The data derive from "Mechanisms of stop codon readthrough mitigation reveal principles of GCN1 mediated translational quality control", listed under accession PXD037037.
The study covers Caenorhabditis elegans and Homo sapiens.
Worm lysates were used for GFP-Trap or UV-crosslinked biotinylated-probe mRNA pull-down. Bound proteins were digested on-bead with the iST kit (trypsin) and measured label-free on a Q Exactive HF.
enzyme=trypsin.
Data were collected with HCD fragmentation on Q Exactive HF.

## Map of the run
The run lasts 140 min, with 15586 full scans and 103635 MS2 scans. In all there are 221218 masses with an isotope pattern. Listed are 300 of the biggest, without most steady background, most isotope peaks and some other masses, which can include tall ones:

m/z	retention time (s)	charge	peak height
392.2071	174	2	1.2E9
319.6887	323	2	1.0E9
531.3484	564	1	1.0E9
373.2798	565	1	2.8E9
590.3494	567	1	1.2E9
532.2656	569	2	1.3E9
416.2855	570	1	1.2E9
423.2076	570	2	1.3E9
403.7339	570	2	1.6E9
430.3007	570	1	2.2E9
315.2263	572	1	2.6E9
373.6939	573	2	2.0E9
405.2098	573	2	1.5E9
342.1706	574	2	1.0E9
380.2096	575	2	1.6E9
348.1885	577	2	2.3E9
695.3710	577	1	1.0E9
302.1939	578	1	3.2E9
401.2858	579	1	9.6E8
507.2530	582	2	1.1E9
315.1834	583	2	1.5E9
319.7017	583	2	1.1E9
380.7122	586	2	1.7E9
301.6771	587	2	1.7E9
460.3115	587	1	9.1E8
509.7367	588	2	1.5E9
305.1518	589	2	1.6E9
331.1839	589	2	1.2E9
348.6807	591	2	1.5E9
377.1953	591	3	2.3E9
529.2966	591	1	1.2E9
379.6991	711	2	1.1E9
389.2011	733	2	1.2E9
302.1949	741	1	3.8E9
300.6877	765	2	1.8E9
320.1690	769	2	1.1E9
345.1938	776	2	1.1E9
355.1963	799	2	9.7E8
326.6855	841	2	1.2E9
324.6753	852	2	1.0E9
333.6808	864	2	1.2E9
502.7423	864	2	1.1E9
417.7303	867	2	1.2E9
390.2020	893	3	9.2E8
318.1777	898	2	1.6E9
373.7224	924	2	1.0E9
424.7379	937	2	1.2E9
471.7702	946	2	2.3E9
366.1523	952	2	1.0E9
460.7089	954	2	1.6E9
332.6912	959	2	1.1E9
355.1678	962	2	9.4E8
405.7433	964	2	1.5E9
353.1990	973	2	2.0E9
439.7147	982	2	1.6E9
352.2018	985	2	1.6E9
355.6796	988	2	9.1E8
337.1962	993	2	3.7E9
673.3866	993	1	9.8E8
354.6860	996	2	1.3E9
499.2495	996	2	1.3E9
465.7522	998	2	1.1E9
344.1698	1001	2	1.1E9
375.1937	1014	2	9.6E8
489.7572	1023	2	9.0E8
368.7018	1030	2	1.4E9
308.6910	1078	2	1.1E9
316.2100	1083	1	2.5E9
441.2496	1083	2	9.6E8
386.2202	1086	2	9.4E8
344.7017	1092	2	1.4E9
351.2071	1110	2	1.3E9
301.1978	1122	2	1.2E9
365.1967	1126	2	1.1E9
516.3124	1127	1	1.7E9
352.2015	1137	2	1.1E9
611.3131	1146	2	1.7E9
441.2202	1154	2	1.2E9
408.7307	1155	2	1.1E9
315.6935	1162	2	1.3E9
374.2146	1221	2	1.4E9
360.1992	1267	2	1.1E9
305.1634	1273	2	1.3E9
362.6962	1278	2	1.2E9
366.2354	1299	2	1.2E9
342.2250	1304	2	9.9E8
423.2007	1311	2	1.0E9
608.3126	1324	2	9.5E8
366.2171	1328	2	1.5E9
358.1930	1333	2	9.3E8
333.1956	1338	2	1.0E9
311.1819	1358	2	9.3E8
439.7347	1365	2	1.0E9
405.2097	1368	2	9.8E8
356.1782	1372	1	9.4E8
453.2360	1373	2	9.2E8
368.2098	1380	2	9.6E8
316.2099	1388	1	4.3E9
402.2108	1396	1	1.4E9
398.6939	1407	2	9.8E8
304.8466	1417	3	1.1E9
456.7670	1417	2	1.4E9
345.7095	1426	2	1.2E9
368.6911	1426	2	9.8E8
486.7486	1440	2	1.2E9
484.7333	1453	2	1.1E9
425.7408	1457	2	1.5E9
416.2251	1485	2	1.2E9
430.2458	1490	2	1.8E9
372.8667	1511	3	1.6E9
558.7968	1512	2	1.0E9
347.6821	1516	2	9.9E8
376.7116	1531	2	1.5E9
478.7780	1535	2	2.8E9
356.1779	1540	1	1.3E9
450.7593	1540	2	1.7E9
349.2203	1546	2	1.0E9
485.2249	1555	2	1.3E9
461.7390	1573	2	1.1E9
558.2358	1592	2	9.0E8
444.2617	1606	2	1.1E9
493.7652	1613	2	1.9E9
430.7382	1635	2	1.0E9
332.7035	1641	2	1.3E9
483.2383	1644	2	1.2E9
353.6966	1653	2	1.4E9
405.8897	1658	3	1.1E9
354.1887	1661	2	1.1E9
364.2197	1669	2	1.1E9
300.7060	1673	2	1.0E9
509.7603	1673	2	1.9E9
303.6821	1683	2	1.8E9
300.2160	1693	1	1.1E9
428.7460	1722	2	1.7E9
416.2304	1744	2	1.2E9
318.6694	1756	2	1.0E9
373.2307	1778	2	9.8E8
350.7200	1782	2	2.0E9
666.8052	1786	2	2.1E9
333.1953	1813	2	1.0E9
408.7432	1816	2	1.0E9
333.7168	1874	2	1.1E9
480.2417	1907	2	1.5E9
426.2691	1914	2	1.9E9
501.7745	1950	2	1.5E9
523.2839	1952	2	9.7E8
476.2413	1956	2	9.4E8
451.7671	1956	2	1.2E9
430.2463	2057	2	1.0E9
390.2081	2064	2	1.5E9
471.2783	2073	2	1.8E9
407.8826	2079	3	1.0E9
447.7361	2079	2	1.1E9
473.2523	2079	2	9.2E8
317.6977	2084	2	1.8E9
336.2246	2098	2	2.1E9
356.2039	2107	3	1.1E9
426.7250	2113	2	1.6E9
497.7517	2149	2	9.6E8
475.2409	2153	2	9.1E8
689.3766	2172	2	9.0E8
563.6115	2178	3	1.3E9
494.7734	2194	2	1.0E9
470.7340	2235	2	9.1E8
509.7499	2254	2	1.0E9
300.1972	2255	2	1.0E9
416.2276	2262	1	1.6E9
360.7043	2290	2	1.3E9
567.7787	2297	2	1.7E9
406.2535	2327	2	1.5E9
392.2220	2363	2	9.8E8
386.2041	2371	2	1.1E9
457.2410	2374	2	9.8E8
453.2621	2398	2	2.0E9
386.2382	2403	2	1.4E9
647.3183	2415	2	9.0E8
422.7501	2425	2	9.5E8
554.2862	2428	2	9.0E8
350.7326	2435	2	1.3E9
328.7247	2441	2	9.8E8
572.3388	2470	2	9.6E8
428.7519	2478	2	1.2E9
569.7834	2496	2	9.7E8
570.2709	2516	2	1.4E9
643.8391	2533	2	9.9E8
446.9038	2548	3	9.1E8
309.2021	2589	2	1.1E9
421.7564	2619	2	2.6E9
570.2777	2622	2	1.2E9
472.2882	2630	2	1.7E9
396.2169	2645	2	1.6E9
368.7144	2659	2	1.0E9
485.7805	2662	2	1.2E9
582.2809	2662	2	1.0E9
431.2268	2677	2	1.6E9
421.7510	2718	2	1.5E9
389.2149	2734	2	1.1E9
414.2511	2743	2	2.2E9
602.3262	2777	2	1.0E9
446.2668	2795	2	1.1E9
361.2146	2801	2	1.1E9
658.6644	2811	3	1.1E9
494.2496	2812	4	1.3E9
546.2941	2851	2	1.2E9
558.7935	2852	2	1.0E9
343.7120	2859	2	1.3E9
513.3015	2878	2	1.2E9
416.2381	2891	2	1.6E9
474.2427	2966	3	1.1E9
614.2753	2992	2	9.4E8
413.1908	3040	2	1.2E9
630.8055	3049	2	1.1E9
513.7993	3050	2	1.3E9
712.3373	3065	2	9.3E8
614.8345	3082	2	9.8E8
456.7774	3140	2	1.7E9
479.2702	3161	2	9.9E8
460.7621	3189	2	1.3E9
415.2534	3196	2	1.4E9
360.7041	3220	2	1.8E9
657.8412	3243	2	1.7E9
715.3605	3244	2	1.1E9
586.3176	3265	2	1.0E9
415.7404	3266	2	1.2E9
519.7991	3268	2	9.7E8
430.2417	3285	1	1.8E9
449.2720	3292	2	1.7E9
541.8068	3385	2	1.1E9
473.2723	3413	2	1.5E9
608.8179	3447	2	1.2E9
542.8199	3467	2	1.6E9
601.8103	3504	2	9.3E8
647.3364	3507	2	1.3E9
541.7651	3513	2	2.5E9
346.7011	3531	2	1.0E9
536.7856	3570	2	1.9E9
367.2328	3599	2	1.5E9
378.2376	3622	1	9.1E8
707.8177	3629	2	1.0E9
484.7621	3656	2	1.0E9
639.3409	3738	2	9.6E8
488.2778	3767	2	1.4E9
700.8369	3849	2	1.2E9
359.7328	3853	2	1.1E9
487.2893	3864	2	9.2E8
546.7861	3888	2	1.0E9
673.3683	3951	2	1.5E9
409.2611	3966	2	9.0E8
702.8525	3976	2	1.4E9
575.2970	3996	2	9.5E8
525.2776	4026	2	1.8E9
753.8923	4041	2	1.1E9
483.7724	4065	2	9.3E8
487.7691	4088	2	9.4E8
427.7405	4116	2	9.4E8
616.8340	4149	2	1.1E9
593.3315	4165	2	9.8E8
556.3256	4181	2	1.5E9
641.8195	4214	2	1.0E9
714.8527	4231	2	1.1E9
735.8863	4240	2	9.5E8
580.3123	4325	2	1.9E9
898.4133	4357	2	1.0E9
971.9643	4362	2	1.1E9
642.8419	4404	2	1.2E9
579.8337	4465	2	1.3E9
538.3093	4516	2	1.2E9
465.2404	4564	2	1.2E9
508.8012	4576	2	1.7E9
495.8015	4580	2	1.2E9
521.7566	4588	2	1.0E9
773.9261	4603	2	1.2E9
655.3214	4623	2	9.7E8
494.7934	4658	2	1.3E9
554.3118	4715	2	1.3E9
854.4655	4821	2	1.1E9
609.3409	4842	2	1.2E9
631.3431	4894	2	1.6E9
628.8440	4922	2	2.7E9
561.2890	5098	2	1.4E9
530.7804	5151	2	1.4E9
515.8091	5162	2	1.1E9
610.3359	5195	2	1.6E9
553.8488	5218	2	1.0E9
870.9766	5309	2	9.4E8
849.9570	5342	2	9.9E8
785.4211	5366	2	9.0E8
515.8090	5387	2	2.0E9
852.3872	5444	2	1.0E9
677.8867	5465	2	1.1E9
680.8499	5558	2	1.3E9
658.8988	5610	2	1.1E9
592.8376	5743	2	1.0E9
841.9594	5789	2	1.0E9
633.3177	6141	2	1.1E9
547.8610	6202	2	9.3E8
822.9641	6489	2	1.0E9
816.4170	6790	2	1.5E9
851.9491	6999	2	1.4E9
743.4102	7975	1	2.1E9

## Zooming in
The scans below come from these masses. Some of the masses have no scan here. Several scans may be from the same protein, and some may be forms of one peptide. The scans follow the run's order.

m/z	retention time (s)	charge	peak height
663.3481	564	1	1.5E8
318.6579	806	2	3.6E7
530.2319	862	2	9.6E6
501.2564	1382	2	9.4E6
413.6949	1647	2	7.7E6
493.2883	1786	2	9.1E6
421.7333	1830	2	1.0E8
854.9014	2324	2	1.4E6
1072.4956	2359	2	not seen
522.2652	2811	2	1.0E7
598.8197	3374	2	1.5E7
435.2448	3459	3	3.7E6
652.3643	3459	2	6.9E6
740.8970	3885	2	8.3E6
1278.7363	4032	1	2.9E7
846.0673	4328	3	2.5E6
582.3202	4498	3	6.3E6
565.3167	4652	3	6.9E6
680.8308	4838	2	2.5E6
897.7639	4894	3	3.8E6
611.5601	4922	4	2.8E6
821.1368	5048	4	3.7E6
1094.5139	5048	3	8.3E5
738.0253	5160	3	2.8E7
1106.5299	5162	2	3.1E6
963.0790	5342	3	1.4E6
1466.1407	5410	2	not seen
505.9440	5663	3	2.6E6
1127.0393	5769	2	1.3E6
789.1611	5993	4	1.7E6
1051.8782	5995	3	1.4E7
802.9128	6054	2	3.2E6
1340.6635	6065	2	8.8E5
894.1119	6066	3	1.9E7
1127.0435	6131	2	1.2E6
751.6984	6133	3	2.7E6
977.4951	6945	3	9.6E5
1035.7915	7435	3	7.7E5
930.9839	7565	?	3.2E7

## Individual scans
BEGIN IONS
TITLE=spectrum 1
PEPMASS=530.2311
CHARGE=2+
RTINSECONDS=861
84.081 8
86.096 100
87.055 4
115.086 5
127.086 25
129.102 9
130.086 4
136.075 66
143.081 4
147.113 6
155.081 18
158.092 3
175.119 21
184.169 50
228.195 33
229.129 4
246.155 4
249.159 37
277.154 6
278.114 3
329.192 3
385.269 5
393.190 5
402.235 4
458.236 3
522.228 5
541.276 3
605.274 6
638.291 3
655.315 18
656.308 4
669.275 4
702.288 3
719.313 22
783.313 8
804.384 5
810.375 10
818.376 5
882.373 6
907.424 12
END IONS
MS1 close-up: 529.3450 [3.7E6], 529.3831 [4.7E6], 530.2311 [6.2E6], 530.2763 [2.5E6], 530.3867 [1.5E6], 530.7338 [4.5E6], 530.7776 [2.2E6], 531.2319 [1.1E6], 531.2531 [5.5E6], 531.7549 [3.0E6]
Peak annotations:
ion	m/z
y1 +R	175.119
y2 +A	246.155
y3 +M(+15.99)	393.190
y4 +E	522.228
y5 +M(+15.99)	669.275
y6 +N	783.313
b2 +IY	277.154
y1-NH3	158.092
y2-NH3	229.129
y3-CH4SO	329.192
y4-CH4SO	458.236
y5-CH4SO	605.274
y6-CH4SO	719.313
y7-CH4SO	882.373
a2	249.159
YN internal	278.114
imm(L/I)	86.096
imm(N)	87.055
imm(Y)	136.075
Potential peptides:
#1 IYNM(+15.99)EM(+15.99)AR [secure]
Source protein: Small ribosomal subunit protein bS21m (MRPS21, P82921, Homo sapiens)

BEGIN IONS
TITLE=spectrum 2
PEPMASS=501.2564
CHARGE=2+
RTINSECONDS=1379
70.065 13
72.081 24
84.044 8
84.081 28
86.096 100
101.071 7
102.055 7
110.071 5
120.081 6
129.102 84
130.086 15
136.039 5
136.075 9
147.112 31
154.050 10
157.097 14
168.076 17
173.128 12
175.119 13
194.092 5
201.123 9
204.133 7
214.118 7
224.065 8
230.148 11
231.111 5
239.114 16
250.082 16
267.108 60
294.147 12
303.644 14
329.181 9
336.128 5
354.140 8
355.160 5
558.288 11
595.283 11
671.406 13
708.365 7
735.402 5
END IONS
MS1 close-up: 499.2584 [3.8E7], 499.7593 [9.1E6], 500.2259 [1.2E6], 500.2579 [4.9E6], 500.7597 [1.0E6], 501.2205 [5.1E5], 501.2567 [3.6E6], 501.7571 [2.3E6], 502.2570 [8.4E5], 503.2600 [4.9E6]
Peak annotations:
ion	m/z
y1 +K	147.112
y2 +M(+15.99)	294.147
y6	735.402
b2 +EH	267.108
b5 +AEK	595.283
b6 +L	708.365
y1-H2O	129.102
y1-NH3	130.086
y2-CH4SO	230.148
y6-CH4SO	671.406
a1	102.055
a2	239.114
AEK internal	329.181
imm(E-H2O)	84.044
imm(K-NH3)	84.081
imm(L/I)	86.096
imm(H)	110.071
Potential peptides:
#1 EHAEKLM(+15.99)K [probable]
Source protein: Ferritin heavy chain (FTH1, P02794, Homo sapiens)

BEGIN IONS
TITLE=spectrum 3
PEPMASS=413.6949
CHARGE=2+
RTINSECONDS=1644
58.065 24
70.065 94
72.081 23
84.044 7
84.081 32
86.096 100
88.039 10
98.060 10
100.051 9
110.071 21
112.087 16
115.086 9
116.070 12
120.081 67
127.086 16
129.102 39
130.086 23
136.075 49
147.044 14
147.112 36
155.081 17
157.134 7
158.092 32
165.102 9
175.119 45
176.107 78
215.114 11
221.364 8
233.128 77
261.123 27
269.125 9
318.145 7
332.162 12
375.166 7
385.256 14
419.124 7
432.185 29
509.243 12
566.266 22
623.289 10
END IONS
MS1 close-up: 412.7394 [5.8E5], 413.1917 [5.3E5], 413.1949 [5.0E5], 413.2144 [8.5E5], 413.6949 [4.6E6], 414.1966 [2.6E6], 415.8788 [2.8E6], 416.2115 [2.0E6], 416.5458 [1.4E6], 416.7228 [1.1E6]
Peak annotations:
ion	m/z
y1 +R	175.119
y5	509.243
b2 +GP	155.081
b3 +Y	318.145
b4 +G	375.166
y1-NH3	158.092
y2-NH3	215.114
a2	127.086
imm(P)	70.065
imm(R-NH3)	112.087
imm(Y)	136.075
Potential peptides:
#1 GPYGYGGR [uncertain]
Source protein: Neuropeptide-Like Protein (nlp-24, Q20011, Caenorhabditis elegans), if the peptide is right

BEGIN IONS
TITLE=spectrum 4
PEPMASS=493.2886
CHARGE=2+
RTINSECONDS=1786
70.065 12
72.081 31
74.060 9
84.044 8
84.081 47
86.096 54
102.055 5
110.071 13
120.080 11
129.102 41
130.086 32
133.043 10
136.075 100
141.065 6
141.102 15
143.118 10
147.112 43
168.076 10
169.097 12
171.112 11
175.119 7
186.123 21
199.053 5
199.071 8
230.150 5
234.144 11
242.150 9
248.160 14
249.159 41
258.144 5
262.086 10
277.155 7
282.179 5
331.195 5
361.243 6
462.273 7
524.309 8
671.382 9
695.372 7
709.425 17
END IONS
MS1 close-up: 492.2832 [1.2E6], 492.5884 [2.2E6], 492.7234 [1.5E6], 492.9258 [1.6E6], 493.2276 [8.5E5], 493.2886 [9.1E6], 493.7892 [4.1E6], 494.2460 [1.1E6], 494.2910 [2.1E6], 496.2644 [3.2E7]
Peak annotations:
ion	m/z
y1 +K	147.112
y2 +T	248.160
y3 +L	361.243
y4 +Y	524.309
y5 +K(+57.02)	709.425
b2 +YL	277.155
b3 +K(+57.02)	462.273
y1-H2O	129.102
y1-NH3	130.086
y2-H2O	230.150
a2	249.159
imm(T)	74.060
imm(K-NH3)	84.081
imm(L/I)	86.096
imm(Y)	136.075
Potential peptides:
#1 YLK(+57.02)YLTK [probable]
Source protein: Large ribosomal subunit protein eL22 (RPL22, P35268, Homo sapiens) (or a close relative)

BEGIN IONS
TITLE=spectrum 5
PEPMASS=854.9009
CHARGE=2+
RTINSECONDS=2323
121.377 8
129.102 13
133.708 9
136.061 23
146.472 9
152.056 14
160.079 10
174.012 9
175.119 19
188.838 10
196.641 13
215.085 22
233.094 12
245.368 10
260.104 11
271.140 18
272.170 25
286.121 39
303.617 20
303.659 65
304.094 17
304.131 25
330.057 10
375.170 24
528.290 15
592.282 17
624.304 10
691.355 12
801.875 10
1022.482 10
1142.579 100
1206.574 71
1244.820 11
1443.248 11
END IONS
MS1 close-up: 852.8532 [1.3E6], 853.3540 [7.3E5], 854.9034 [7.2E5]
Peak annotations:
ion	m/z
y1 +R	175.119
y5	592.282
y6 +V	691.355
y9 +ETT	1022.482
y11 +PS	1206.574
b2 +MT	233.094
b3 +A	304.131
b4 +A	375.170
y5-CH4SO	528.290
y11-CH4SO	1142.579
b2-H2O	215.085
b3-H2O	286.121
AAQ internal	271.140
Potential peptides:
#1 MTAAQPSETTVGNM(+15.99)VR [secure]
Source protein: Translation initiation factor eIF2B subunit beta (EIF2B2, P49770, Homo sapiens)

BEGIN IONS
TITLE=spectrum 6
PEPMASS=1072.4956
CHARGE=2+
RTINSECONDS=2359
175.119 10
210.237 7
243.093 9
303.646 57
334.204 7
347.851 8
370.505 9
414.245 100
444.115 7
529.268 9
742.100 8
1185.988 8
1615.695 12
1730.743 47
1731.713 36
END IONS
Peak annotations: no assignments
Potential peptides: unidentified

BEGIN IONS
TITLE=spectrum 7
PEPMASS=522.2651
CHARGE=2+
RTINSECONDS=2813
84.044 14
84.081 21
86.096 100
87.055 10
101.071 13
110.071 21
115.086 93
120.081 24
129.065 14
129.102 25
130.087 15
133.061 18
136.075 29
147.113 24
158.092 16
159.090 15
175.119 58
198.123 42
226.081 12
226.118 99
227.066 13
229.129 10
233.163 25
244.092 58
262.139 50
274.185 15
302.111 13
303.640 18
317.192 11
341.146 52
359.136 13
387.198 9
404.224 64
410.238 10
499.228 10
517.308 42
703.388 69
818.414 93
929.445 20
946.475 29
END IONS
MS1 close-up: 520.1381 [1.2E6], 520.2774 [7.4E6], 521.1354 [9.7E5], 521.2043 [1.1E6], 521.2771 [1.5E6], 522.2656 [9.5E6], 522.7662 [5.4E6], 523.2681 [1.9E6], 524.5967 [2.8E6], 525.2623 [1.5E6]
Peak annotations:
ion	m/z
y1 +R	175.119
y3 +AA	317.192
y4 +S	404.224
y5 +I	517.308
y6 +W	703.388
y7 +D	818.414
y8 +Q	946.475
b2 +PQ	226.118
b3 +D	341.146
y1-NH3	158.092
y2-NH3	229.129
y4-NH3	387.198
y8-NH3	929.445
a2	198.123
QD internal	244.092
DW internal	302.111
imm(Q-NH3)	84.044
imm(L/I)	86.096
imm(Q)	101.071
imm(W)	159.090
Potential peptides:
#1 PQDWISAAR [secure]
Source protein: Endoplasmic reticulum membrane protein complex subunit 7 (EMC7, Q9NPA0, Homo sapiens)

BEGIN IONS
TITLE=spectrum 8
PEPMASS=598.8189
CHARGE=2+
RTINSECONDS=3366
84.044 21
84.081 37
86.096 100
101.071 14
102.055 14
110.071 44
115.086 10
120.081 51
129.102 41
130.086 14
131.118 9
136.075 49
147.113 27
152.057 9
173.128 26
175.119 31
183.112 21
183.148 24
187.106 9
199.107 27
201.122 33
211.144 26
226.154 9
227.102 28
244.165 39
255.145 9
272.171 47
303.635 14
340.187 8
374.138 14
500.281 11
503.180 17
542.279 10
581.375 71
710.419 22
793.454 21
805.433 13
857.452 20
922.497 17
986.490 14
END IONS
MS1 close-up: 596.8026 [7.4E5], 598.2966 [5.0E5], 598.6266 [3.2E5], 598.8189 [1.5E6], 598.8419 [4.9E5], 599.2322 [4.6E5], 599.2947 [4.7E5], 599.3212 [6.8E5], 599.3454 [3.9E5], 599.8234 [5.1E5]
Peak annotations:
ion	m/z
y1 +R	175.119
y2 +P	272.171
y5 +PLV	581.375
y6 +E	710.419
y7 +M(+15.99)	857.452
y8 +E	986.490
y9++ +P	542.279
b2 +LP	211.144
b3 +E	340.187
y2-NH3	255.145
y7-CH4SO	793.454
y8-CH4SO	922.497
a2	183.148
PEM(+15.99) internal	374.138
PEM(+15.99)E internal	503.180
imm(E-H2O)	84.044
imm(L/I)	86.096
imm(E)	102.055
Potential peptides:
#1 LPEM(+15.99)EPLVPR [secure]
Source protein: Pericentriolar material 1 protein (PCM1, Q15154, Homo sapiens)

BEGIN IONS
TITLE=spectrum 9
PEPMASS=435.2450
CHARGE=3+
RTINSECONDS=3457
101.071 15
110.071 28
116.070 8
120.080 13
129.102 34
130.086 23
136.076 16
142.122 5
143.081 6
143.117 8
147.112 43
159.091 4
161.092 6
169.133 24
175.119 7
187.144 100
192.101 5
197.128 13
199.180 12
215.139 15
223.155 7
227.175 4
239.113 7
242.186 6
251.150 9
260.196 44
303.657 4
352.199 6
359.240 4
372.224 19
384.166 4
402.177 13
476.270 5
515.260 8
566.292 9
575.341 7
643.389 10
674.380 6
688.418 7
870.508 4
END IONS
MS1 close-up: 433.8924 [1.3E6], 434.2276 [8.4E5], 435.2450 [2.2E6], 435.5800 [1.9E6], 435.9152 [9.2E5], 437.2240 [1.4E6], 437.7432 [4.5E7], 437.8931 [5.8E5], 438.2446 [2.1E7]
Peak annotations:
ion	m/z
y1 +K	147.112
y2 +I	260.196
y4 +TD	476.270
y5 +V	575.341
y6 +I	688.418
b2 +TL	215.139
y1-H2O	129.102
y1-NH3	130.086
y2-H2O	242.186
b2-H2O	197.128
a2	187.144
HI-CO internal	223.155
TH internal	239.113
HI internal	251.150
THI internal	352.199
YTH-H2O internal	384.166
YTH internal	402.177
LYTH internal	515.260
imm(H)	110.071
imm(Y)	136.076
Potential peptides:
#1 TLYTHIVTDIK [secure]
Source protein: Protein SDA1 homolog (SDAD1, Q9NVU7, Homo sapiens)

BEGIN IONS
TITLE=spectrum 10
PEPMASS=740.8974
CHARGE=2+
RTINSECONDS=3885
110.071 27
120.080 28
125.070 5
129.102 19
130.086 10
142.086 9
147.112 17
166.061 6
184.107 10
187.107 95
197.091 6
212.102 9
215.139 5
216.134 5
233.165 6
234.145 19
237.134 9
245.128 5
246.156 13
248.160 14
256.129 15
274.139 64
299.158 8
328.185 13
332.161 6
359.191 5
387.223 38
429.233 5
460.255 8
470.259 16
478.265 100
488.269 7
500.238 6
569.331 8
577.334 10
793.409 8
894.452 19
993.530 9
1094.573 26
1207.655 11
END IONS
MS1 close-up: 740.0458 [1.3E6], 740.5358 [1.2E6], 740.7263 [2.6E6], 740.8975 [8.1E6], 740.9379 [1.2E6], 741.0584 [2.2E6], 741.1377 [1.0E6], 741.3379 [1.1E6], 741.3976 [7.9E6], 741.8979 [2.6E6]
Peak annotations:
ion	m/z
y1 +K	147.112
y2 +S	234.145
y4 +PF	478.265
y5 +V	577.334
y7 +SE	793.409
y8 +T	894.452
y9 +V	993.530
y10 +T	1094.573
y11 +I	1207.655
b2 +SK(+58.01)	274.139
b3 +I	387.223
b4 +T	488.269
y1-H2O	129.102
y1-NH3	130.086
y2-H2O	216.134
y4-H2O	460.255
b2-H2O	256.129
b4-H2O	470.259
b5-H2O	569.331
IT internal	215.139
PF internal	245.128
PFS internal	332.161
imm(F)	120.080
Potential peptides:
#1 SK(+58.01)ITVTSEVPFSK [favoured]
Source protein: Large ribosomal subunit protein eL22 (RPL22, P35268, Homo sapiens), if the peptide is right

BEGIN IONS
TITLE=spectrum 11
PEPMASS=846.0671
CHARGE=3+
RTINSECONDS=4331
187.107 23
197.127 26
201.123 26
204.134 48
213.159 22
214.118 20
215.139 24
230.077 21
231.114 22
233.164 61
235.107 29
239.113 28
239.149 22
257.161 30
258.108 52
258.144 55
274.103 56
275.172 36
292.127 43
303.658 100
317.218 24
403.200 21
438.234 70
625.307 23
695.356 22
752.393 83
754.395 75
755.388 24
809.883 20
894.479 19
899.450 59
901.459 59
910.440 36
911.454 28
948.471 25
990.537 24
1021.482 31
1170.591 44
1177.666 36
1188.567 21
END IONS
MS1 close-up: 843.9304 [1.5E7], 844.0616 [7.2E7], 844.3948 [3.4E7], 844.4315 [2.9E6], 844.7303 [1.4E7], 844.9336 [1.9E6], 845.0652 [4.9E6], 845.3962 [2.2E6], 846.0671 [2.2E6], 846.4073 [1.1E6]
Peak annotations: no assignments
Potential peptides: not identified

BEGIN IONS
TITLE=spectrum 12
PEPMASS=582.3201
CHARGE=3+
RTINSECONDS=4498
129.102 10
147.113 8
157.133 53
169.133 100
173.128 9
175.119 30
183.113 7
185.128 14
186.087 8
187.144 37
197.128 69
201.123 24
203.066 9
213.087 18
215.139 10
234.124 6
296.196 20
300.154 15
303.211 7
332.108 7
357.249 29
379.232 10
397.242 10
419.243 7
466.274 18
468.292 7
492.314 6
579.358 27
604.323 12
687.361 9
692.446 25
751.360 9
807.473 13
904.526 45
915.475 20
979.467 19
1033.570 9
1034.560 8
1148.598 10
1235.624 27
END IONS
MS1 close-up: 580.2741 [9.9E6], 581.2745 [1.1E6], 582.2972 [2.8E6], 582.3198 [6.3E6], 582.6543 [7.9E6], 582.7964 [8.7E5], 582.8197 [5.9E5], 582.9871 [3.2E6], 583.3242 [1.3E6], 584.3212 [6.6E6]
Peak annotations:
ion	m/z
y1 +R	175.119
y2 +K	303.211
y3 +Y	466.274
y4 +L	579.358
y5 +I	692.446
y6 +D	807.473
y7 +P	904.526
y8 +E	1033.570
y9 +D	1148.598
y10 +S	1235.624
b2 +PV	197.128
b3 +V	296.196
b4 +T	397.242
b4-H2O	379.232
b5-H2O	492.314
a2	169.133
VT-CO internal	173.128
VT-H2O internal	183.113
TI-CO internal	187.144
VT internal	201.123
SD internal	203.066
PD internal	213.087
TI internal	215.139
SDE internal	332.108
Potential peptides:
#1 PVVTISDEPDILYKR [secure]
Source protein: Small ribosomal subunit protein uS10m (MRPS10, P82664, Homo sapiens)

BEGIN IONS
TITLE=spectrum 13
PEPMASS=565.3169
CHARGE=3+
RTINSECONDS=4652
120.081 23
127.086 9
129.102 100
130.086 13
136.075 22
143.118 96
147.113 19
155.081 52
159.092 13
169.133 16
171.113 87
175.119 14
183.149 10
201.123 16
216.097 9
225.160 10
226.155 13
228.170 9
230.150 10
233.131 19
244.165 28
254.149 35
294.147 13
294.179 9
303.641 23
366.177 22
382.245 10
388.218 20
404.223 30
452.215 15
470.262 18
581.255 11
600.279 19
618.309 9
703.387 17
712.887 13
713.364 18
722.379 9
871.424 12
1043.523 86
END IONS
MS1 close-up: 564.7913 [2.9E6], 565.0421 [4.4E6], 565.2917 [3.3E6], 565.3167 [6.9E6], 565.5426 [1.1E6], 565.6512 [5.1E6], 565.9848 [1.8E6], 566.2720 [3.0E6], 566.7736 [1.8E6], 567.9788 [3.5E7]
Against scan 7, this peptide measures about 650.41 Da heavier. The peaks in common include scan 7's y1, y4 and y6.
Peak annotations:
ion	m/z
y1 +R	175.119
y4 +SAA	404.223
y6 +WI	703.387
y9 +PQD	1043.523
y13++	712.887
b2 +AV	171.113
a2	143.118
VPG internal	254.149
PGVK internal	382.245
imm(W)	159.092
Potential peptides:
#1 AVVPGVKPQDWISAAR [probable]
Source protein: Endoplasmic reticulum membrane protein complex subunit 7 (EMC7, Q9NPA0, Homo sapiens)

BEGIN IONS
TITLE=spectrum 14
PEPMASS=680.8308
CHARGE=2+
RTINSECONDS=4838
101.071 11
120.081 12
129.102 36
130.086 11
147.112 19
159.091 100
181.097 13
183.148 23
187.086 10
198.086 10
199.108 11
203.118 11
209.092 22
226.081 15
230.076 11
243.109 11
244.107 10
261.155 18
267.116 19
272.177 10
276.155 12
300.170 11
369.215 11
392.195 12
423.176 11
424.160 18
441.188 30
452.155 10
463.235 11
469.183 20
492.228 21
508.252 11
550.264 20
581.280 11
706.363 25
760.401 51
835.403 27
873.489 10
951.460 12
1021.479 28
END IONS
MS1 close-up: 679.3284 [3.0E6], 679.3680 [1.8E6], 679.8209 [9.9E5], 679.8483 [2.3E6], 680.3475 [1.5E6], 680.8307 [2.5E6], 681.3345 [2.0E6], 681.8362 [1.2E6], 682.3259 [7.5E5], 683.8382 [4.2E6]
Peak annotations:
ion	m/z
y1 +K	147.112
y2 +E	276.155
y4 +SE	492.228
y6 +TL	706.363
y7 +E	835.403
y8 +W	1021.479
y1-H2O	129.102
y1-NH3	130.086
b2-H2O	209.092
b4-H2O	508.252
a2	199.108
imm(W)	159.091
Potential peptides:
#1 EPIWETLSEEK [secure]
Source protein: Small ribosomal subunit protein uS10m (MRPS10, P82664, Homo sapiens)
Likely also present: QNGWLPISAMNK (2+), giving b2 243.109, y2 261.155, y3 392.195, y4 463.235, y5 550.264, y7 760.401, y8 873.489

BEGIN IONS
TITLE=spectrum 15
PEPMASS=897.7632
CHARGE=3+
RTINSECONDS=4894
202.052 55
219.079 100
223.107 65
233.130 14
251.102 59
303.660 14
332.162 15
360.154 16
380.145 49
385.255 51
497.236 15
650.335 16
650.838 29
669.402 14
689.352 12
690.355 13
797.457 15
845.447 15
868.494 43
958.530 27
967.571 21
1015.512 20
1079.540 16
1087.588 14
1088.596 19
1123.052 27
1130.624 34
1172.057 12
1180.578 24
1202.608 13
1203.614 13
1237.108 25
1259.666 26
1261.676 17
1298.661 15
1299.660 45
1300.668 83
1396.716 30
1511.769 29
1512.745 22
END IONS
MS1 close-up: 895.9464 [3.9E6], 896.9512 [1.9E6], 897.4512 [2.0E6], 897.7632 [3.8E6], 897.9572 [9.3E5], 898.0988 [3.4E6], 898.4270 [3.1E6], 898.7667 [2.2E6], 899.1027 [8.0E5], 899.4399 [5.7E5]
Peak annotations:
ion	m/z
y3 +PLR	385.255
y6 +NGI	669.402
y7 +Q	797.457
y8 +A	868.494
y9 +V	967.571
y10 +Y	1130.624
y11 +E	1259.666
y12 +H	1396.716
y13 +D	1511.769
y18++	1015.512
y20++ +GA	1079.540
y21++ +S	1123.052
y22++ +D	1180.578
y23++ +I	1237.108
b2 +AM(+15.99)	219.079
b3 +I	332.162
y12-NH3++	690.355
y22-NH3++	1172.057
Potential peptides:
#1 AM(+15.99)IDSGASGNFIDHEYVAQNGIPLR [secure]
Source protein: Retrotransposon-derived protein PEG10 (PEG10, Q86TG7, Homo sapiens)

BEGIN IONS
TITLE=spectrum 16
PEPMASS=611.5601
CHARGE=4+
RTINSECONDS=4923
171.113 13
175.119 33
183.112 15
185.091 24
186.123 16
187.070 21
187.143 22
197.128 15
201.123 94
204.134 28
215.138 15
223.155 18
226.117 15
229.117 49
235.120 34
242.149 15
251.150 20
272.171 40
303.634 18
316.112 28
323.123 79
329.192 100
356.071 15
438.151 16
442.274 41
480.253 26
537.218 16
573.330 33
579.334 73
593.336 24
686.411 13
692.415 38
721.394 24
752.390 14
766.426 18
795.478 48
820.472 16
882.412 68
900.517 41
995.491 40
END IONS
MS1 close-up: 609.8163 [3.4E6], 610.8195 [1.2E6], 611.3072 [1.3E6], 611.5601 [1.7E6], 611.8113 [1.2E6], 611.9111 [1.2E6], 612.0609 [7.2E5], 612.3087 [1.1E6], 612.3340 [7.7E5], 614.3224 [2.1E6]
Peak annotations:
ion	m/z
y1 +R	175.119
y3 +PG	329.192
y4 +L	442.274
y5 +H	579.334
y6 +I	692.415
y7 +Q	820.472
b2 +SP	185.091
Potential peptides:
#1 SPQDDASSPHLQVM(+15.99)LQIHLPGR isolated at M+1 [probable]
Source protein: Retrotransposon-derived protein PEG10 (PEG10, Q86TG7, Homo sapiens)

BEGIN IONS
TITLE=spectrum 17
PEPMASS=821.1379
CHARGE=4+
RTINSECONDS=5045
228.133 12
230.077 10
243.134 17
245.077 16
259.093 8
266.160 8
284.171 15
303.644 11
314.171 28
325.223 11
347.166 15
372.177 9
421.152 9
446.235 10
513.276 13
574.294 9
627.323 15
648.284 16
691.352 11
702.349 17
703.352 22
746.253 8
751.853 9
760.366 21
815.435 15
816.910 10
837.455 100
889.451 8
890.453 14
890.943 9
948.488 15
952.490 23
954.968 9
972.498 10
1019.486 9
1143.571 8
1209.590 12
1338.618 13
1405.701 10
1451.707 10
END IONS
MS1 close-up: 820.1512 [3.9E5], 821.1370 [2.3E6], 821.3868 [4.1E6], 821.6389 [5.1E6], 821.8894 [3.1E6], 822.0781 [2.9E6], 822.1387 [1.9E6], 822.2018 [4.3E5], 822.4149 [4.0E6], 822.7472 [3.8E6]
Peak annotations:
ion	m/z
y2 +HK	284.171
y5 +SAA	513.276
y6 +N	627.323
y8 +PL	837.455
y11 +DEQ	1209.590
y12 +E	1338.618
y13 +L	1451.707
y24++	1405.701
b2 +ND	230.077
b6	746.253
y2-H2O	266.160
y9-NH3	948.488
PVK internal	325.223
PC(+57.02)Y internal	421.152
PC(+57.02)YLN internal	648.284
Potential peptides:
#1 NDQNNC(+57.02)PVKPC(+57.02)YLNILEDEQPLNSAAHK [probable]
Source protein: Pericentriolar material 1 protein (PCM1, Q15154, Homo sapiens)

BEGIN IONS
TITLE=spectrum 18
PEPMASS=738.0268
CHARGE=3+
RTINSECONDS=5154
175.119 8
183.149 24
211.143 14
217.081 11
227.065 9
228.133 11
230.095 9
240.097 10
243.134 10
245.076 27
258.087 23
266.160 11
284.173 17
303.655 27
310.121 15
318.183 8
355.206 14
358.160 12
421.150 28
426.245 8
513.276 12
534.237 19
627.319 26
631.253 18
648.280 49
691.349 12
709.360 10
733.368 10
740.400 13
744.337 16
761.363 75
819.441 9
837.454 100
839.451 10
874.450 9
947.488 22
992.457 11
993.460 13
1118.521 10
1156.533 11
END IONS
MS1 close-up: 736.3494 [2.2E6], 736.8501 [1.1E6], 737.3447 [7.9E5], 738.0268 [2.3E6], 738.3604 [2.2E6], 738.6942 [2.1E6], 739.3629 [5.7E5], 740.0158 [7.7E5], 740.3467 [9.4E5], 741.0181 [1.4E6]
Compared with scan 17, the neutral mass is about 1069.46 Da lighter. The peaks in common include that scan's y2, y5, y6 and y8.
Peak annotations:
ion	m/z
y2 +HK	284.173
y3 +A	355.206
y4 +A	426.245
y5 +S	513.276
y6 +N	627.319
y7 +L	740.400
y8 +P	837.454
b2 +PC(+57.02)	258.087
b3 +Y	421.150
b4 +L	534.237
b5 +N	648.280
b6 +I	761.363
b7 +L	874.450
b9 +ED	1118.521
y2-H2O	266.160
y8-H2O	819.441
y9-H2O	947.488
b5-NH3	631.253
b6-NH3	744.337
a2	230.095
a6	733.368
PL-CO internal	183.149
PL internal	211.143
ED-CO internal	217.081
ED-H2O internal	227.065
LN internal	228.133
LE internal	243.134
ED internal	245.076
LED internal	358.160
Potential peptides:
#1 PC(+57.02)YLNILEDEQPLNSAAHK [secure]
Source protein: Pericentriolar material 1 protein (PCM1, Q15154, Homo sapiens)

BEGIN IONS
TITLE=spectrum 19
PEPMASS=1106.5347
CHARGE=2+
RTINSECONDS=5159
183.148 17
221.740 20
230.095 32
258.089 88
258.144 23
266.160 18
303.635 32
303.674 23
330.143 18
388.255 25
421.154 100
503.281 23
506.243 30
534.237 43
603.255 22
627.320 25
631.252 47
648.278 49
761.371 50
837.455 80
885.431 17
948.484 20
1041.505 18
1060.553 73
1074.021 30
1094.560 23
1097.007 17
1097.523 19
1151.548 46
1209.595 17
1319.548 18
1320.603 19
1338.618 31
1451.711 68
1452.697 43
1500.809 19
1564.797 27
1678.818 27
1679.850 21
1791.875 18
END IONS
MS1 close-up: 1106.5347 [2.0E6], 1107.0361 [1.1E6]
The same neutral mass as scan 18, at another charge and at about the same time. Shared peaks include scan 18's b2, b3, b4, b5, b6, y6 and y8.
Peak annotations:
ion	m/z
y6	627.320
y8 +PL	837.455
y10 +EQ	1094.560
y11 +D	1209.595
y12 +E	1338.618
y13 +L	1451.711
y14 +I	1564.797
y15 +N	1678.818
b2 +PC(+57.02)	258.089
b3 +Y	421.154
b4 +L	534.237
b5 +N	648.278
b6 +I	761.371
y2-H2O	266.160
y9-NH3	948.484
y12-H2O	1320.603
b5-NH3	631.252
a2	230.095
a4	506.243
prec-H2O++	1097.523
Potential peptides:
#1 PC(+57.02)YLNILEDEQPLNSAAHK [secure]
Source protein: Pericentriolar material 1 protein (PCM1, Q15154, Homo sapiens)

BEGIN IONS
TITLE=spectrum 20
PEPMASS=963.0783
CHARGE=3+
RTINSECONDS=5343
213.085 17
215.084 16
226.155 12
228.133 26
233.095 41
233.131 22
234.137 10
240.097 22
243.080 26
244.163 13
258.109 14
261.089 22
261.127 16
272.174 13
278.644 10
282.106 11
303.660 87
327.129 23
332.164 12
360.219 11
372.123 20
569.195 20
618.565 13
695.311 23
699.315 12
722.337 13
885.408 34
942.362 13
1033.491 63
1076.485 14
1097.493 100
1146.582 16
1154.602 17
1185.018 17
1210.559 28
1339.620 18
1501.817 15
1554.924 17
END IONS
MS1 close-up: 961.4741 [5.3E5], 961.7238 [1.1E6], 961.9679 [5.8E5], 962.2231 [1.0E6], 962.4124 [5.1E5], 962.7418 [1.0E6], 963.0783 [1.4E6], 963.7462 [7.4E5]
Peak annotations:
ion	m/z
y5	699.315
y7 +VS	885.408
y9 +PD	1097.493
y10 +L	1210.559
y11 +E	1339.620
b2 +EM	261.089
y9-CH4SO	1033.491
y10-CH4SO	1146.582
b2-H2O	243.080
b3-H2O	372.123
a2	233.095
Potential peptides:
#1 EMEQSMNMLNSNHELPDVSEFM(+15.99)TR isolated at M+2 [uncertain]
#2 EMEQSMN(+0.98)MLNSNHELPDVSEFM(+15.99)TR isolated at M+1 [outside chance]
#3 EMEQSMNMLN(+0.98)SNHELPDVSEFM(+15.99)TR isolated at M+1 [outside chance]
#4 EMEQSMNMLNSN(+0.98)HELPDVSEFM(+15.99)TR isolated at M+1 [outside chance]
The extra dalton could be deamidation or an isotope peak.
Source protein: Endoplasmic reticulum membrane protein complex subunit 7 (EMC7, Q9NPA0, Homo sapiens)

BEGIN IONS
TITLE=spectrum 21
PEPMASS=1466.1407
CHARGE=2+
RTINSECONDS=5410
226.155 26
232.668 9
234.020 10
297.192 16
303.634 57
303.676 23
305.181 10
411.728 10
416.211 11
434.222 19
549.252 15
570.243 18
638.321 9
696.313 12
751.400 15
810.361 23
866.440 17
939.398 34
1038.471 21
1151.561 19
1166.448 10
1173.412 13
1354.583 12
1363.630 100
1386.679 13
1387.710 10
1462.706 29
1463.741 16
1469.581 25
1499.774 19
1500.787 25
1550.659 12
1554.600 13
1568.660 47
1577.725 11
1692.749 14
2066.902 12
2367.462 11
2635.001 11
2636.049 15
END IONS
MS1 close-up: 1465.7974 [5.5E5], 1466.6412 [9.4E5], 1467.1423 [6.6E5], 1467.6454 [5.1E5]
Peak annotations:
ion	m/z
y3 +ASK	305.181
y4 +E	434.222
y5 +D	549.252
y6 +F	696.313
y7 +N	810.361
y8 +E	939.398
y9 +V	1038.471
y10 +L	1151.561
y12 +PD	1363.630
y13 +V	1462.706
y14 +D	1577.725
y15 +D	1692.749
b3 +APK	297.192
b6 +PED	638.321
b7 +I	751.400
b8 +D	866.440
b12	1354.583
b13 +D	1469.581
b14 +V	1568.660
y4-H2O	416.211
b14-H2O	1550.659
PK internal	226.155
PEDID internal	570.243
Potential peptides:
#1 APKPEDIDEEDDDVPDLVENFDEASK [secure]
Source protein: Transcription factor BTF3 homolog 4 (BTF3L4, Q96K17, Homo sapiens)

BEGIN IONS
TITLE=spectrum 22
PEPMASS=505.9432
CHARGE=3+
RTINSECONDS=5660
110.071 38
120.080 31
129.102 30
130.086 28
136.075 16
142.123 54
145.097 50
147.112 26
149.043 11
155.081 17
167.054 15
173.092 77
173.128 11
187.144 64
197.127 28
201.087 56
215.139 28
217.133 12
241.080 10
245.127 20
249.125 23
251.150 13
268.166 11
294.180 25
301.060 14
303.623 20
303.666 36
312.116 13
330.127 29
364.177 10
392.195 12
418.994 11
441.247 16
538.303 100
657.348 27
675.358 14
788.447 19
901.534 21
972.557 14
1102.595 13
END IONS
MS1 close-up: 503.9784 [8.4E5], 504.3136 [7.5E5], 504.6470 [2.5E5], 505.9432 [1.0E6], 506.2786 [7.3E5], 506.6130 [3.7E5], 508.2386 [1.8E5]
Peak annotations:
ion	m/z
y1 +K	147.112
y2 +F	294.180
y3 +F	441.247
y4 +P	538.303
y5 +H	675.358
y6 +L	788.447
y7 +L	901.534
y8 +A	972.557
b2 +IT	215.139
y1-H2O	129.102
y1-NH3	130.086
b2-H2O	197.127
b3-H2O	268.166
a2	187.144
TA-CO internal	145.097
TA-H2O internal	155.081
TA internal	173.092
AE internal	201.087
PF-CO internal	217.133
PF internal	245.127
LH internal	251.150
AEE-H2O internal	312.116
AEE internal	330.127
PFF internal	392.195
imm(H)	110.071
imm(F)	120.080
Potential peptides:
#1 ITAEEALLHPFFK [secure]
Source protein: Cell division cycle 7-related protein kinase (CDC7, O00311, Homo sapiens)

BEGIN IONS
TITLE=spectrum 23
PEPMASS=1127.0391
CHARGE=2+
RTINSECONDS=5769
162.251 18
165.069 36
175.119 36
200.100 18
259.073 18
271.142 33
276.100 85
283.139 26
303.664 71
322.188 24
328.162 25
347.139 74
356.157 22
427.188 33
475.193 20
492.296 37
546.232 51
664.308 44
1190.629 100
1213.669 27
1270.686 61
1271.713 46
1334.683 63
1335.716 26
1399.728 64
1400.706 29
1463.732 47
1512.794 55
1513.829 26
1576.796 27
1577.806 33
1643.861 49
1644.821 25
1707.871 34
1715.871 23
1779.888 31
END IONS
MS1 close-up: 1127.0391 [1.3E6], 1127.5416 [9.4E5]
Peak annotations:
ion	m/z
y1 +R	175.119
y2 +F	322.188
y4 +GL	492.296
y10	1190.629
y12 +GS	1334.683
y13 +E	1463.732
y14 +L	1576.796
y15 +M	1707.871
b2 +M(+15.99)Q	276.100
b3 +A	347.139
b4 +Q	475.193
b5 +A	546.232
y11-CH4SO	1213.669
y12-CH4SO	1270.686
y13-CH4SO	1399.728
y15-CH4SO	1643.861
b2-NH3	259.073
b3-CH4SO	283.139
QA internal	200.100
QAQ internal	328.162
y14 iso1	1577.806
Potential peptides:
#1 M(+15.99)QAQAMLEGSPQLNM(+15.99)VGLFR [secure]
Source protein: Mitochondrial adenyl nucleotide antiporter SLC25A24 (SLC25A24, Q6NUK1, Homo sapiens)

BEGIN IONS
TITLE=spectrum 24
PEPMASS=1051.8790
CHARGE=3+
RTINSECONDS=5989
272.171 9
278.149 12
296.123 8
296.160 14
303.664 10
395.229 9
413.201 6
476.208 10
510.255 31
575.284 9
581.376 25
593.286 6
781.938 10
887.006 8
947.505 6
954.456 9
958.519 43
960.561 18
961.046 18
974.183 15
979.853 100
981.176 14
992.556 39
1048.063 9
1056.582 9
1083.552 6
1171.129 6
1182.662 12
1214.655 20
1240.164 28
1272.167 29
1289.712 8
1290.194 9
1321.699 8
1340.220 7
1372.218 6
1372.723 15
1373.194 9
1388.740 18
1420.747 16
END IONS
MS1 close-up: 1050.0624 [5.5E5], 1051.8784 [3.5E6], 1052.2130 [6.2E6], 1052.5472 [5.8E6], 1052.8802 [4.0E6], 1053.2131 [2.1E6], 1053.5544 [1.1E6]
Peak annotations:
ion	m/z
y2 +PR	272.171
y5 +PLV	581.376
y9	1083.552
y13++	781.938
y15++ +PL	887.006
y17++ +PN	992.556
y18++ +Q	1056.582
y20++ +TQ	1171.129
y21++ +S	1214.655
y22++ +D	1272.167
y23++ +V	1321.699
y24++ +T	1372.218
y25++ +P	1420.747
y25+++	947.505
y26+++ +P	979.853
y17-CH4SO++	960.561
y18-NH3++	1048.063
y22-CH4SO++	1240.164
y24-CH4SO++	1340.220
b3-H2O	296.123
b6-H2O	593.286
PPT-H2O internal	278.149
PPT internal	296.160
PPTV internal	395.229
PTVD internal	413.201
PPTVD internal	510.255
y24++ iso1	1372.723
Potential peptides:
#1 ESPPTVDSTQQPNPLPLRLPEM(+15.99)EPLVPR [probable]
Source protein: Pericentriolar material 1 protein (PCM1, Q15154, Homo sapiens)

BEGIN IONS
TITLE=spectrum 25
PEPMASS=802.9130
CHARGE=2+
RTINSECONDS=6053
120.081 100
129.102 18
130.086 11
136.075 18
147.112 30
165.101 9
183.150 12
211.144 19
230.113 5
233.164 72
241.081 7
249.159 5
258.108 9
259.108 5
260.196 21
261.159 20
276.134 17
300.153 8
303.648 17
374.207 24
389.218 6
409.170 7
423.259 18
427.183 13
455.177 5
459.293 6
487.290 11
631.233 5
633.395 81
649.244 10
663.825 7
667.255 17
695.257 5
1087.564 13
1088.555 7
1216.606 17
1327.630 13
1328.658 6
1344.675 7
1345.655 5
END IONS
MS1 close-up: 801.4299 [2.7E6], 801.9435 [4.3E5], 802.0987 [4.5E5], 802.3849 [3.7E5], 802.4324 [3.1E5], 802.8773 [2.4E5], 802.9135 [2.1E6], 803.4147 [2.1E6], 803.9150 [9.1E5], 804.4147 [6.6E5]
Peak annotations:
ion	m/z
y1 +K	147.112
y2 +L	260.196
y3 +Y	423.259
y5 +PL	633.395
y9	1087.564
y10 +E	1216.606
y11 +Q	1344.675
b2 +LF	261.159
b3 +Q	389.218
y1-H2O	129.102
y1-NH3	130.086
y11-H2O++	663.825
a2	233.164
IP-CO internal	183.150
IP internal	211.144
QE-CO internal	230.113
QE internal	258.108
FQ internal	276.134
PLY internal	374.207
DD(-18.01)EI internal	455.177
IPLY internal	487.290
imm(F)	120.081
imm(Y)	136.075
Potential peptides:
#1 LFQEDD(-18.01)EIPLYLK [uncertain]
#2 LFQED(-18.01)DEIPLYLK [uncertain]
#3 LFQEDDE(-18.01)IPLYLK [outside chance]
Localization is not certain.
Source protein: Cytochrome c oxidase subunit 7A2, mitochondrial (COX7A2, P14406, Homo sapiens)

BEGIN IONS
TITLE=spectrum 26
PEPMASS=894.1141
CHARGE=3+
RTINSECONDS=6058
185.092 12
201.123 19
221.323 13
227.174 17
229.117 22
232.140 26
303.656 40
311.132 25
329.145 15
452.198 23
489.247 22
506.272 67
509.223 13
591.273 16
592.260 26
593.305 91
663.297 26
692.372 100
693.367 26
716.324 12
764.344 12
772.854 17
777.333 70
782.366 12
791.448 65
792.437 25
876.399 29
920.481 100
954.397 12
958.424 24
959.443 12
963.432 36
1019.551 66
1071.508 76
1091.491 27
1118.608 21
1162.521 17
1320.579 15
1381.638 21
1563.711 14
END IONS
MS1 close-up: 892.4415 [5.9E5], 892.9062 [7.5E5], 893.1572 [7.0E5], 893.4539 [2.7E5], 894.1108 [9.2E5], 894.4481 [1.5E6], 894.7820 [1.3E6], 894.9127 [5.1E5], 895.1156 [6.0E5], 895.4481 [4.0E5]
Peak annotations:
ion	m/z
y4	506.272
y5 +S	593.305
y6 +V	692.372
y7 +V	791.448
y8 +E	920.481
y9 +V	1019.551
y10 +V	1118.608
b9	958.424
b10 +I	1071.508
y4-NH3	489.247
b14-H2O	1381.638
b15-H2O++	772.854
PS internal	185.092
DI-CO internal	201.123
DI internal	229.117
PSGS internal	329.145
PSGSYV internal	591.273
Potential peptides:
#1 TDGSFVVHDIPSGSYVVEVVSPAYR [probable]
Source protein: Endoplasmic reticulum membrane protein complex subunit 7 (EMC7, Q9NPA0, Homo sapiens)

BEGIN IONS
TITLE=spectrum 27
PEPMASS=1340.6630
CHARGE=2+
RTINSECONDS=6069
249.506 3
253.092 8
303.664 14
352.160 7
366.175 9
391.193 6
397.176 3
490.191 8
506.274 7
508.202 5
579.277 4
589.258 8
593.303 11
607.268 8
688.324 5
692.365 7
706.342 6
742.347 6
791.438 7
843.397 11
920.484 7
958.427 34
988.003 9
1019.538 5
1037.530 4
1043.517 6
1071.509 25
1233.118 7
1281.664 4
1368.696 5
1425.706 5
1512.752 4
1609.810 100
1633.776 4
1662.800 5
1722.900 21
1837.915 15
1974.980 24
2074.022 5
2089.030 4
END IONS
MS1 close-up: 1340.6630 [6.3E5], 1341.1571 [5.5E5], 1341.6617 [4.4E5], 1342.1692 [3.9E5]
Same neutral mass as scan 26, in a different charge state and at about the same time. Shared peaks include that scan's b9, b10, y4, y5, y6, y7, y8 and y9.
Peak annotations:
ion	m/z
y4	506.274
y5 +S	593.303
y6 +V	692.365
y7 +V	791.438
y8 +E	920.484
y9 +V	1019.538
y11 +YV	1281.664
y12 +S	1368.696
y14 +SG	1512.752
y15 +P	1609.810
y16 +I	1722.900
y17 +D	1837.915
y18 +H	1974.980
y18++	988.003
y19 +V	2074.022
y19++	1037.530
b5	508.202
b6 +V	607.268
b7 +V	706.342
b8 +H	843.397
b9 +D	958.427
b10 +I	1071.509
b5-H2O	490.191
b6-H2O	589.258
b7-H2O	688.324
a6	579.277
a10	1043.517
HD internal	253.092
VHD internal	352.160
HDI internal	366.175
GSFV internal	391.193
Potential peptides:
#1 TDGSFVVHDIPSGSYVVEVVSPAYR [secure]
Source protein: Endoplasmic reticulum membrane protein complex subunit 7 (EMC7, Q9NPA0, Homo sapiens)

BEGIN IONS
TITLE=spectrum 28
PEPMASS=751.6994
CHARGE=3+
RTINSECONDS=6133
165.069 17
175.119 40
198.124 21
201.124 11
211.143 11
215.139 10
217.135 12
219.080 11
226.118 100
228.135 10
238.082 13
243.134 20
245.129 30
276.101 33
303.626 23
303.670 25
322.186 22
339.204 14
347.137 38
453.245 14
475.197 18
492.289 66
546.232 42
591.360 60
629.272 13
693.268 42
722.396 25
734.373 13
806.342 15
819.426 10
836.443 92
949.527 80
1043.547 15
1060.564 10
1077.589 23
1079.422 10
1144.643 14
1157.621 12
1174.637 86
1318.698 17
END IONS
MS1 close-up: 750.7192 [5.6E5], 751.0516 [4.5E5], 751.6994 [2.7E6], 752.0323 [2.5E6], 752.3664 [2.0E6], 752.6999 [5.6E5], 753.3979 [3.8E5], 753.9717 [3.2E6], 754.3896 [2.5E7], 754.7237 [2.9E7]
The same neutral mass as scan 23, at another charge, but 6 min later. A modification may sit on another residue here, which would move the fragments between the two sites. The peaks in common include scan 23's b2, b3, b4, b5, y1, y2 and y4.
Peak annotations:
ion	m/z
y1 +R	175.119
y2 +F	322.186
y4 +GL	492.289
y5 +V	591.360
y6 +M	722.396
y7 +N	836.443
y8 +L	949.527
y9 +Q	1077.589
y10 +P	1174.637
y12 +GS	1318.698
b2 +M(+15.99)Q	276.101
b3 +A	347.137
b4 +Q	475.197
b5 +A	546.232
b6 +M(+15.99)	693.268
b7 +L	806.342
y7-NH3	819.426
y9-NH3	1060.564
y10-NH3	1157.621
b6-CH4SO	629.272
PQ-CO internal	198.124
LE-CO internal	215.139
AM(+15.99) internal	219.080
PQ internal	226.118
LN internal	228.135
LE internal	243.134
PQL internal	339.204
PQLN internal	453.245
Potential peptides:
#1 M(+15.99)QAQAM(+15.99)LEGSPQLNMVGLFR [secure]
Source protein: Mitochondrial adenyl nucleotide antiporter SLC25A24 (SLC25A24, Q6NUK1, Homo sapiens)

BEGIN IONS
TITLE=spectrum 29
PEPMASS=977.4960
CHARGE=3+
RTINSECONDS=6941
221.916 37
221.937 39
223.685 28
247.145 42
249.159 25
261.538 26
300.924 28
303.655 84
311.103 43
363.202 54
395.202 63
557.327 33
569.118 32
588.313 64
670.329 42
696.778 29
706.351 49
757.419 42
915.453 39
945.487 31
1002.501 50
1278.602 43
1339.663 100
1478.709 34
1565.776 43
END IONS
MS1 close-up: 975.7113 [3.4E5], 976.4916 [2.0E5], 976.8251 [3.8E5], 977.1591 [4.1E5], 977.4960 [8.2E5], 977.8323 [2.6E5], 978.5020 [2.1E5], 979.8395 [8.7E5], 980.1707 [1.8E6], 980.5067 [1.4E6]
Peak annotations:
ion	m/z
y3 +GYR	395.202
y6 +PVD	706.351
y11	1339.663
y11++	670.329
y16++	915.453
b2 +M(+15.99)Y	311.103
b9	1002.501
PPPA internal	363.202
PPPAPQ internal	588.313
Potential peptides:
#1 M(+15.99)YSPIPPSLPPPAPQPPLYYPVDGYR isolated at M+2 [uncertain]
Source protein: Retrotransposon-derived protein PEG10 (PEG10, Q86TG7, Homo sapiens), if the peptide is right

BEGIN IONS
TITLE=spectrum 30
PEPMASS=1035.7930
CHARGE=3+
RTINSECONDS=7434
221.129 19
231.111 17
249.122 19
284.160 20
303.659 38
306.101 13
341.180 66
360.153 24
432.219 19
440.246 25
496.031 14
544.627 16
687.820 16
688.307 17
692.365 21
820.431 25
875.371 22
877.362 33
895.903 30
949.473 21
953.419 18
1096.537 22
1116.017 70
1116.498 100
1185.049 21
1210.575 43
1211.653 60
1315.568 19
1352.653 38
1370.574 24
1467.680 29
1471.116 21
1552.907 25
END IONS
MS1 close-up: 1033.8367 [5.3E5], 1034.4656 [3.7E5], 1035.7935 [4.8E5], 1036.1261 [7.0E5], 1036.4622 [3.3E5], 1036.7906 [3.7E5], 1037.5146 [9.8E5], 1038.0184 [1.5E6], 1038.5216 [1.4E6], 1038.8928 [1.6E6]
Peak annotations:
ion	m/z
y3 +QER	432.219
y5 +FL	692.365
y6 +Q	820.431
y7 +E	949.473
y8 +F	1096.537
y9 +N	1210.575
y11 +AA	1352.653
y15++	895.903
y16++ +D	953.419
y19++ +PVE	1116.017
b2 +FT	249.122
b7	875.371
b11	1315.568
b15++	877.362
y25-NH3++	1471.116
b2-H2O	231.111
b13-H2O	1467.680
a2	221.129
Potential peptides:
#1 FTLDC(+57.02)THPVEDGIMDAANFEQFLQER and a sodium ion in place of a proton (+21.982 Da), position not fixed by the fragments [uncertain]
Source protein: Large ribosomal subunit protein eL22 (RPL22, P35268, Homo sapiens), if the peptide is right

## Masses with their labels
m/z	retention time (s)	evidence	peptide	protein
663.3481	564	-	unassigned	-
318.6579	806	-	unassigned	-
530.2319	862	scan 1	IYNM(+15.99)EM(+15.99)AR	MRPS21
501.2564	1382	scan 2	EHAEKLM(+15.99)K	FTH1
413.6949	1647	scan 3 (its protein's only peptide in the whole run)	GPYGYGGR (uncertain)	nlp-24, if the peptide is right (rests on one peptide)
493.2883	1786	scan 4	YLK(+57.02)YLTK	RPL22 (or a close relative)
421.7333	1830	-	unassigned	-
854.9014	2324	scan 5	MTAAQPSETTVGNM(+15.99)VR	EIF2B2
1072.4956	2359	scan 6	unassigned	-
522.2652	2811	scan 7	PQDWISAAR	EMC7
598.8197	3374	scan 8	LPEM(+15.99)EPLVPR	PCM1
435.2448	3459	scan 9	TLYTHIVTDIK	SDAD1
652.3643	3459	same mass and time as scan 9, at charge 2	TLYTHIVTDIK	SDAD1
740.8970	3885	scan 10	SK(+58.01)ITVTSEVPFSK (uncertain)	RPL22, if the peptide is right
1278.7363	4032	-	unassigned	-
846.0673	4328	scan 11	unassigned	-
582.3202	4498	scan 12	PVVTISDEPDILYKR	MRPS10
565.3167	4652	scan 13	AVVPGVKPQDWISAAR	EMC7
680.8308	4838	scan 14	EPIWETLSEEK	MRPS10
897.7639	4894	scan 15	AM(+15.99)IDSGASGNFIDHEYVAQNGIPLR	PEG10
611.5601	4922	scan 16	SPQDDASSPHLQVM(+15.99)LQIHLPGR isolated at M+1	PEG10
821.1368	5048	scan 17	NDQNNC(+57.02)PVKPC(+57.02)YLNILEDEQPLNSAAHK	PCM1
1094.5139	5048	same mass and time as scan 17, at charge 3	NDQNNC(+57.02)PVKPC(+57.02)YLNILEDEQPLNSAAHK	PCM1
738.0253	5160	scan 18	PC(+57.02)YLNILEDEQPLNSAAHK	PCM1
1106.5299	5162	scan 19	PC(+57.02)YLNILEDEQPLNSAAHK	PCM1
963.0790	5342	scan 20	EMEQSMNMLNSNHELPDVSEFM(+15.99)TR isolated at M+2 (uncertain)	EMC7
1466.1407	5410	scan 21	APKPEDIDEEDDDVPDLVENFDEASK	BTF3L4
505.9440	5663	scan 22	ITAEEALLHPFFK	CDC7
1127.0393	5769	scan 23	M(+15.99)QAQAMLEGSPQLNM(+15.99)VGLFR	SLC25A24
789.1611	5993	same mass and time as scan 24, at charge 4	ESPPTVDSTQQPNPLPLRLPEM(+15.99)EPLVPR	PCM1
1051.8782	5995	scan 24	ESPPTVDSTQQPNPLPLRLPEM(+15.99)EPLVPR	PCM1
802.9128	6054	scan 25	LFQEDD(-18.01)EIPLYLK (site uncertain)	COX7A2
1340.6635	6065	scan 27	TDGSFVVHDIPSGSYVVEVVSPAYR	EMC7
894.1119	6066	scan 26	TDGSFVVHDIPSGSYVVEVVSPAYR	EMC7
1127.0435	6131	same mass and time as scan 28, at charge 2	M(+15.99)QAQAM(+15.99)LEGSPQLNMVGLFR	SLC25A24
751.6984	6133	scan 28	M(+15.99)QAQAM(+15.99)LEGSPQLNMVGLFR	SLC25A24
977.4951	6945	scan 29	M(+15.99)YSPIPPSLPPPAPQPPLYYPVDGYR isolated at M+2 (uncertain)	PEG10, if the peptide is right
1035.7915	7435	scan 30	FTLDC(+57.02)THPVEDGIMDAANFEQFLQER, carrying a sodium ion in place of a proton (+21.982 Da) at an undetermined site (only a guess)	RPL22, if the peptide is right
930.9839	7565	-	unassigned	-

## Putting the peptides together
- Scans 7, 13, 20, 26 and 27: 4 peptides of Endoplasmic reticulum membrane protein complex subunit 7 (EMC7, Q9NPA0, Homo sapiens). These scans cover residues 51-66, 80-104 and 193-216 of its 242 residues.
- Scans 8, 17, 18, 19 and 24: 4 peptides of Pericentriolar material 1 protein (PCM1, Q15154, Homo sapiens). These scans cover residues 1862-1917 of its 2024 residues.
- Scans 12 and 14: 2 peptides of Small ribosomal subunit protein uS10m (MRPS10, P82664, Homo sapiens). These scans cover residues 61-75 and 186-196 of its 201 residues.
- Scans 15 and 16: 2 peptides of Retrotransposon-derived protein PEG10 (PEG10, Q86TG7, Homo sapiens). These scans cover residues 339-360 and 367-391 of its 708 residues. Scan 29 may belong here too.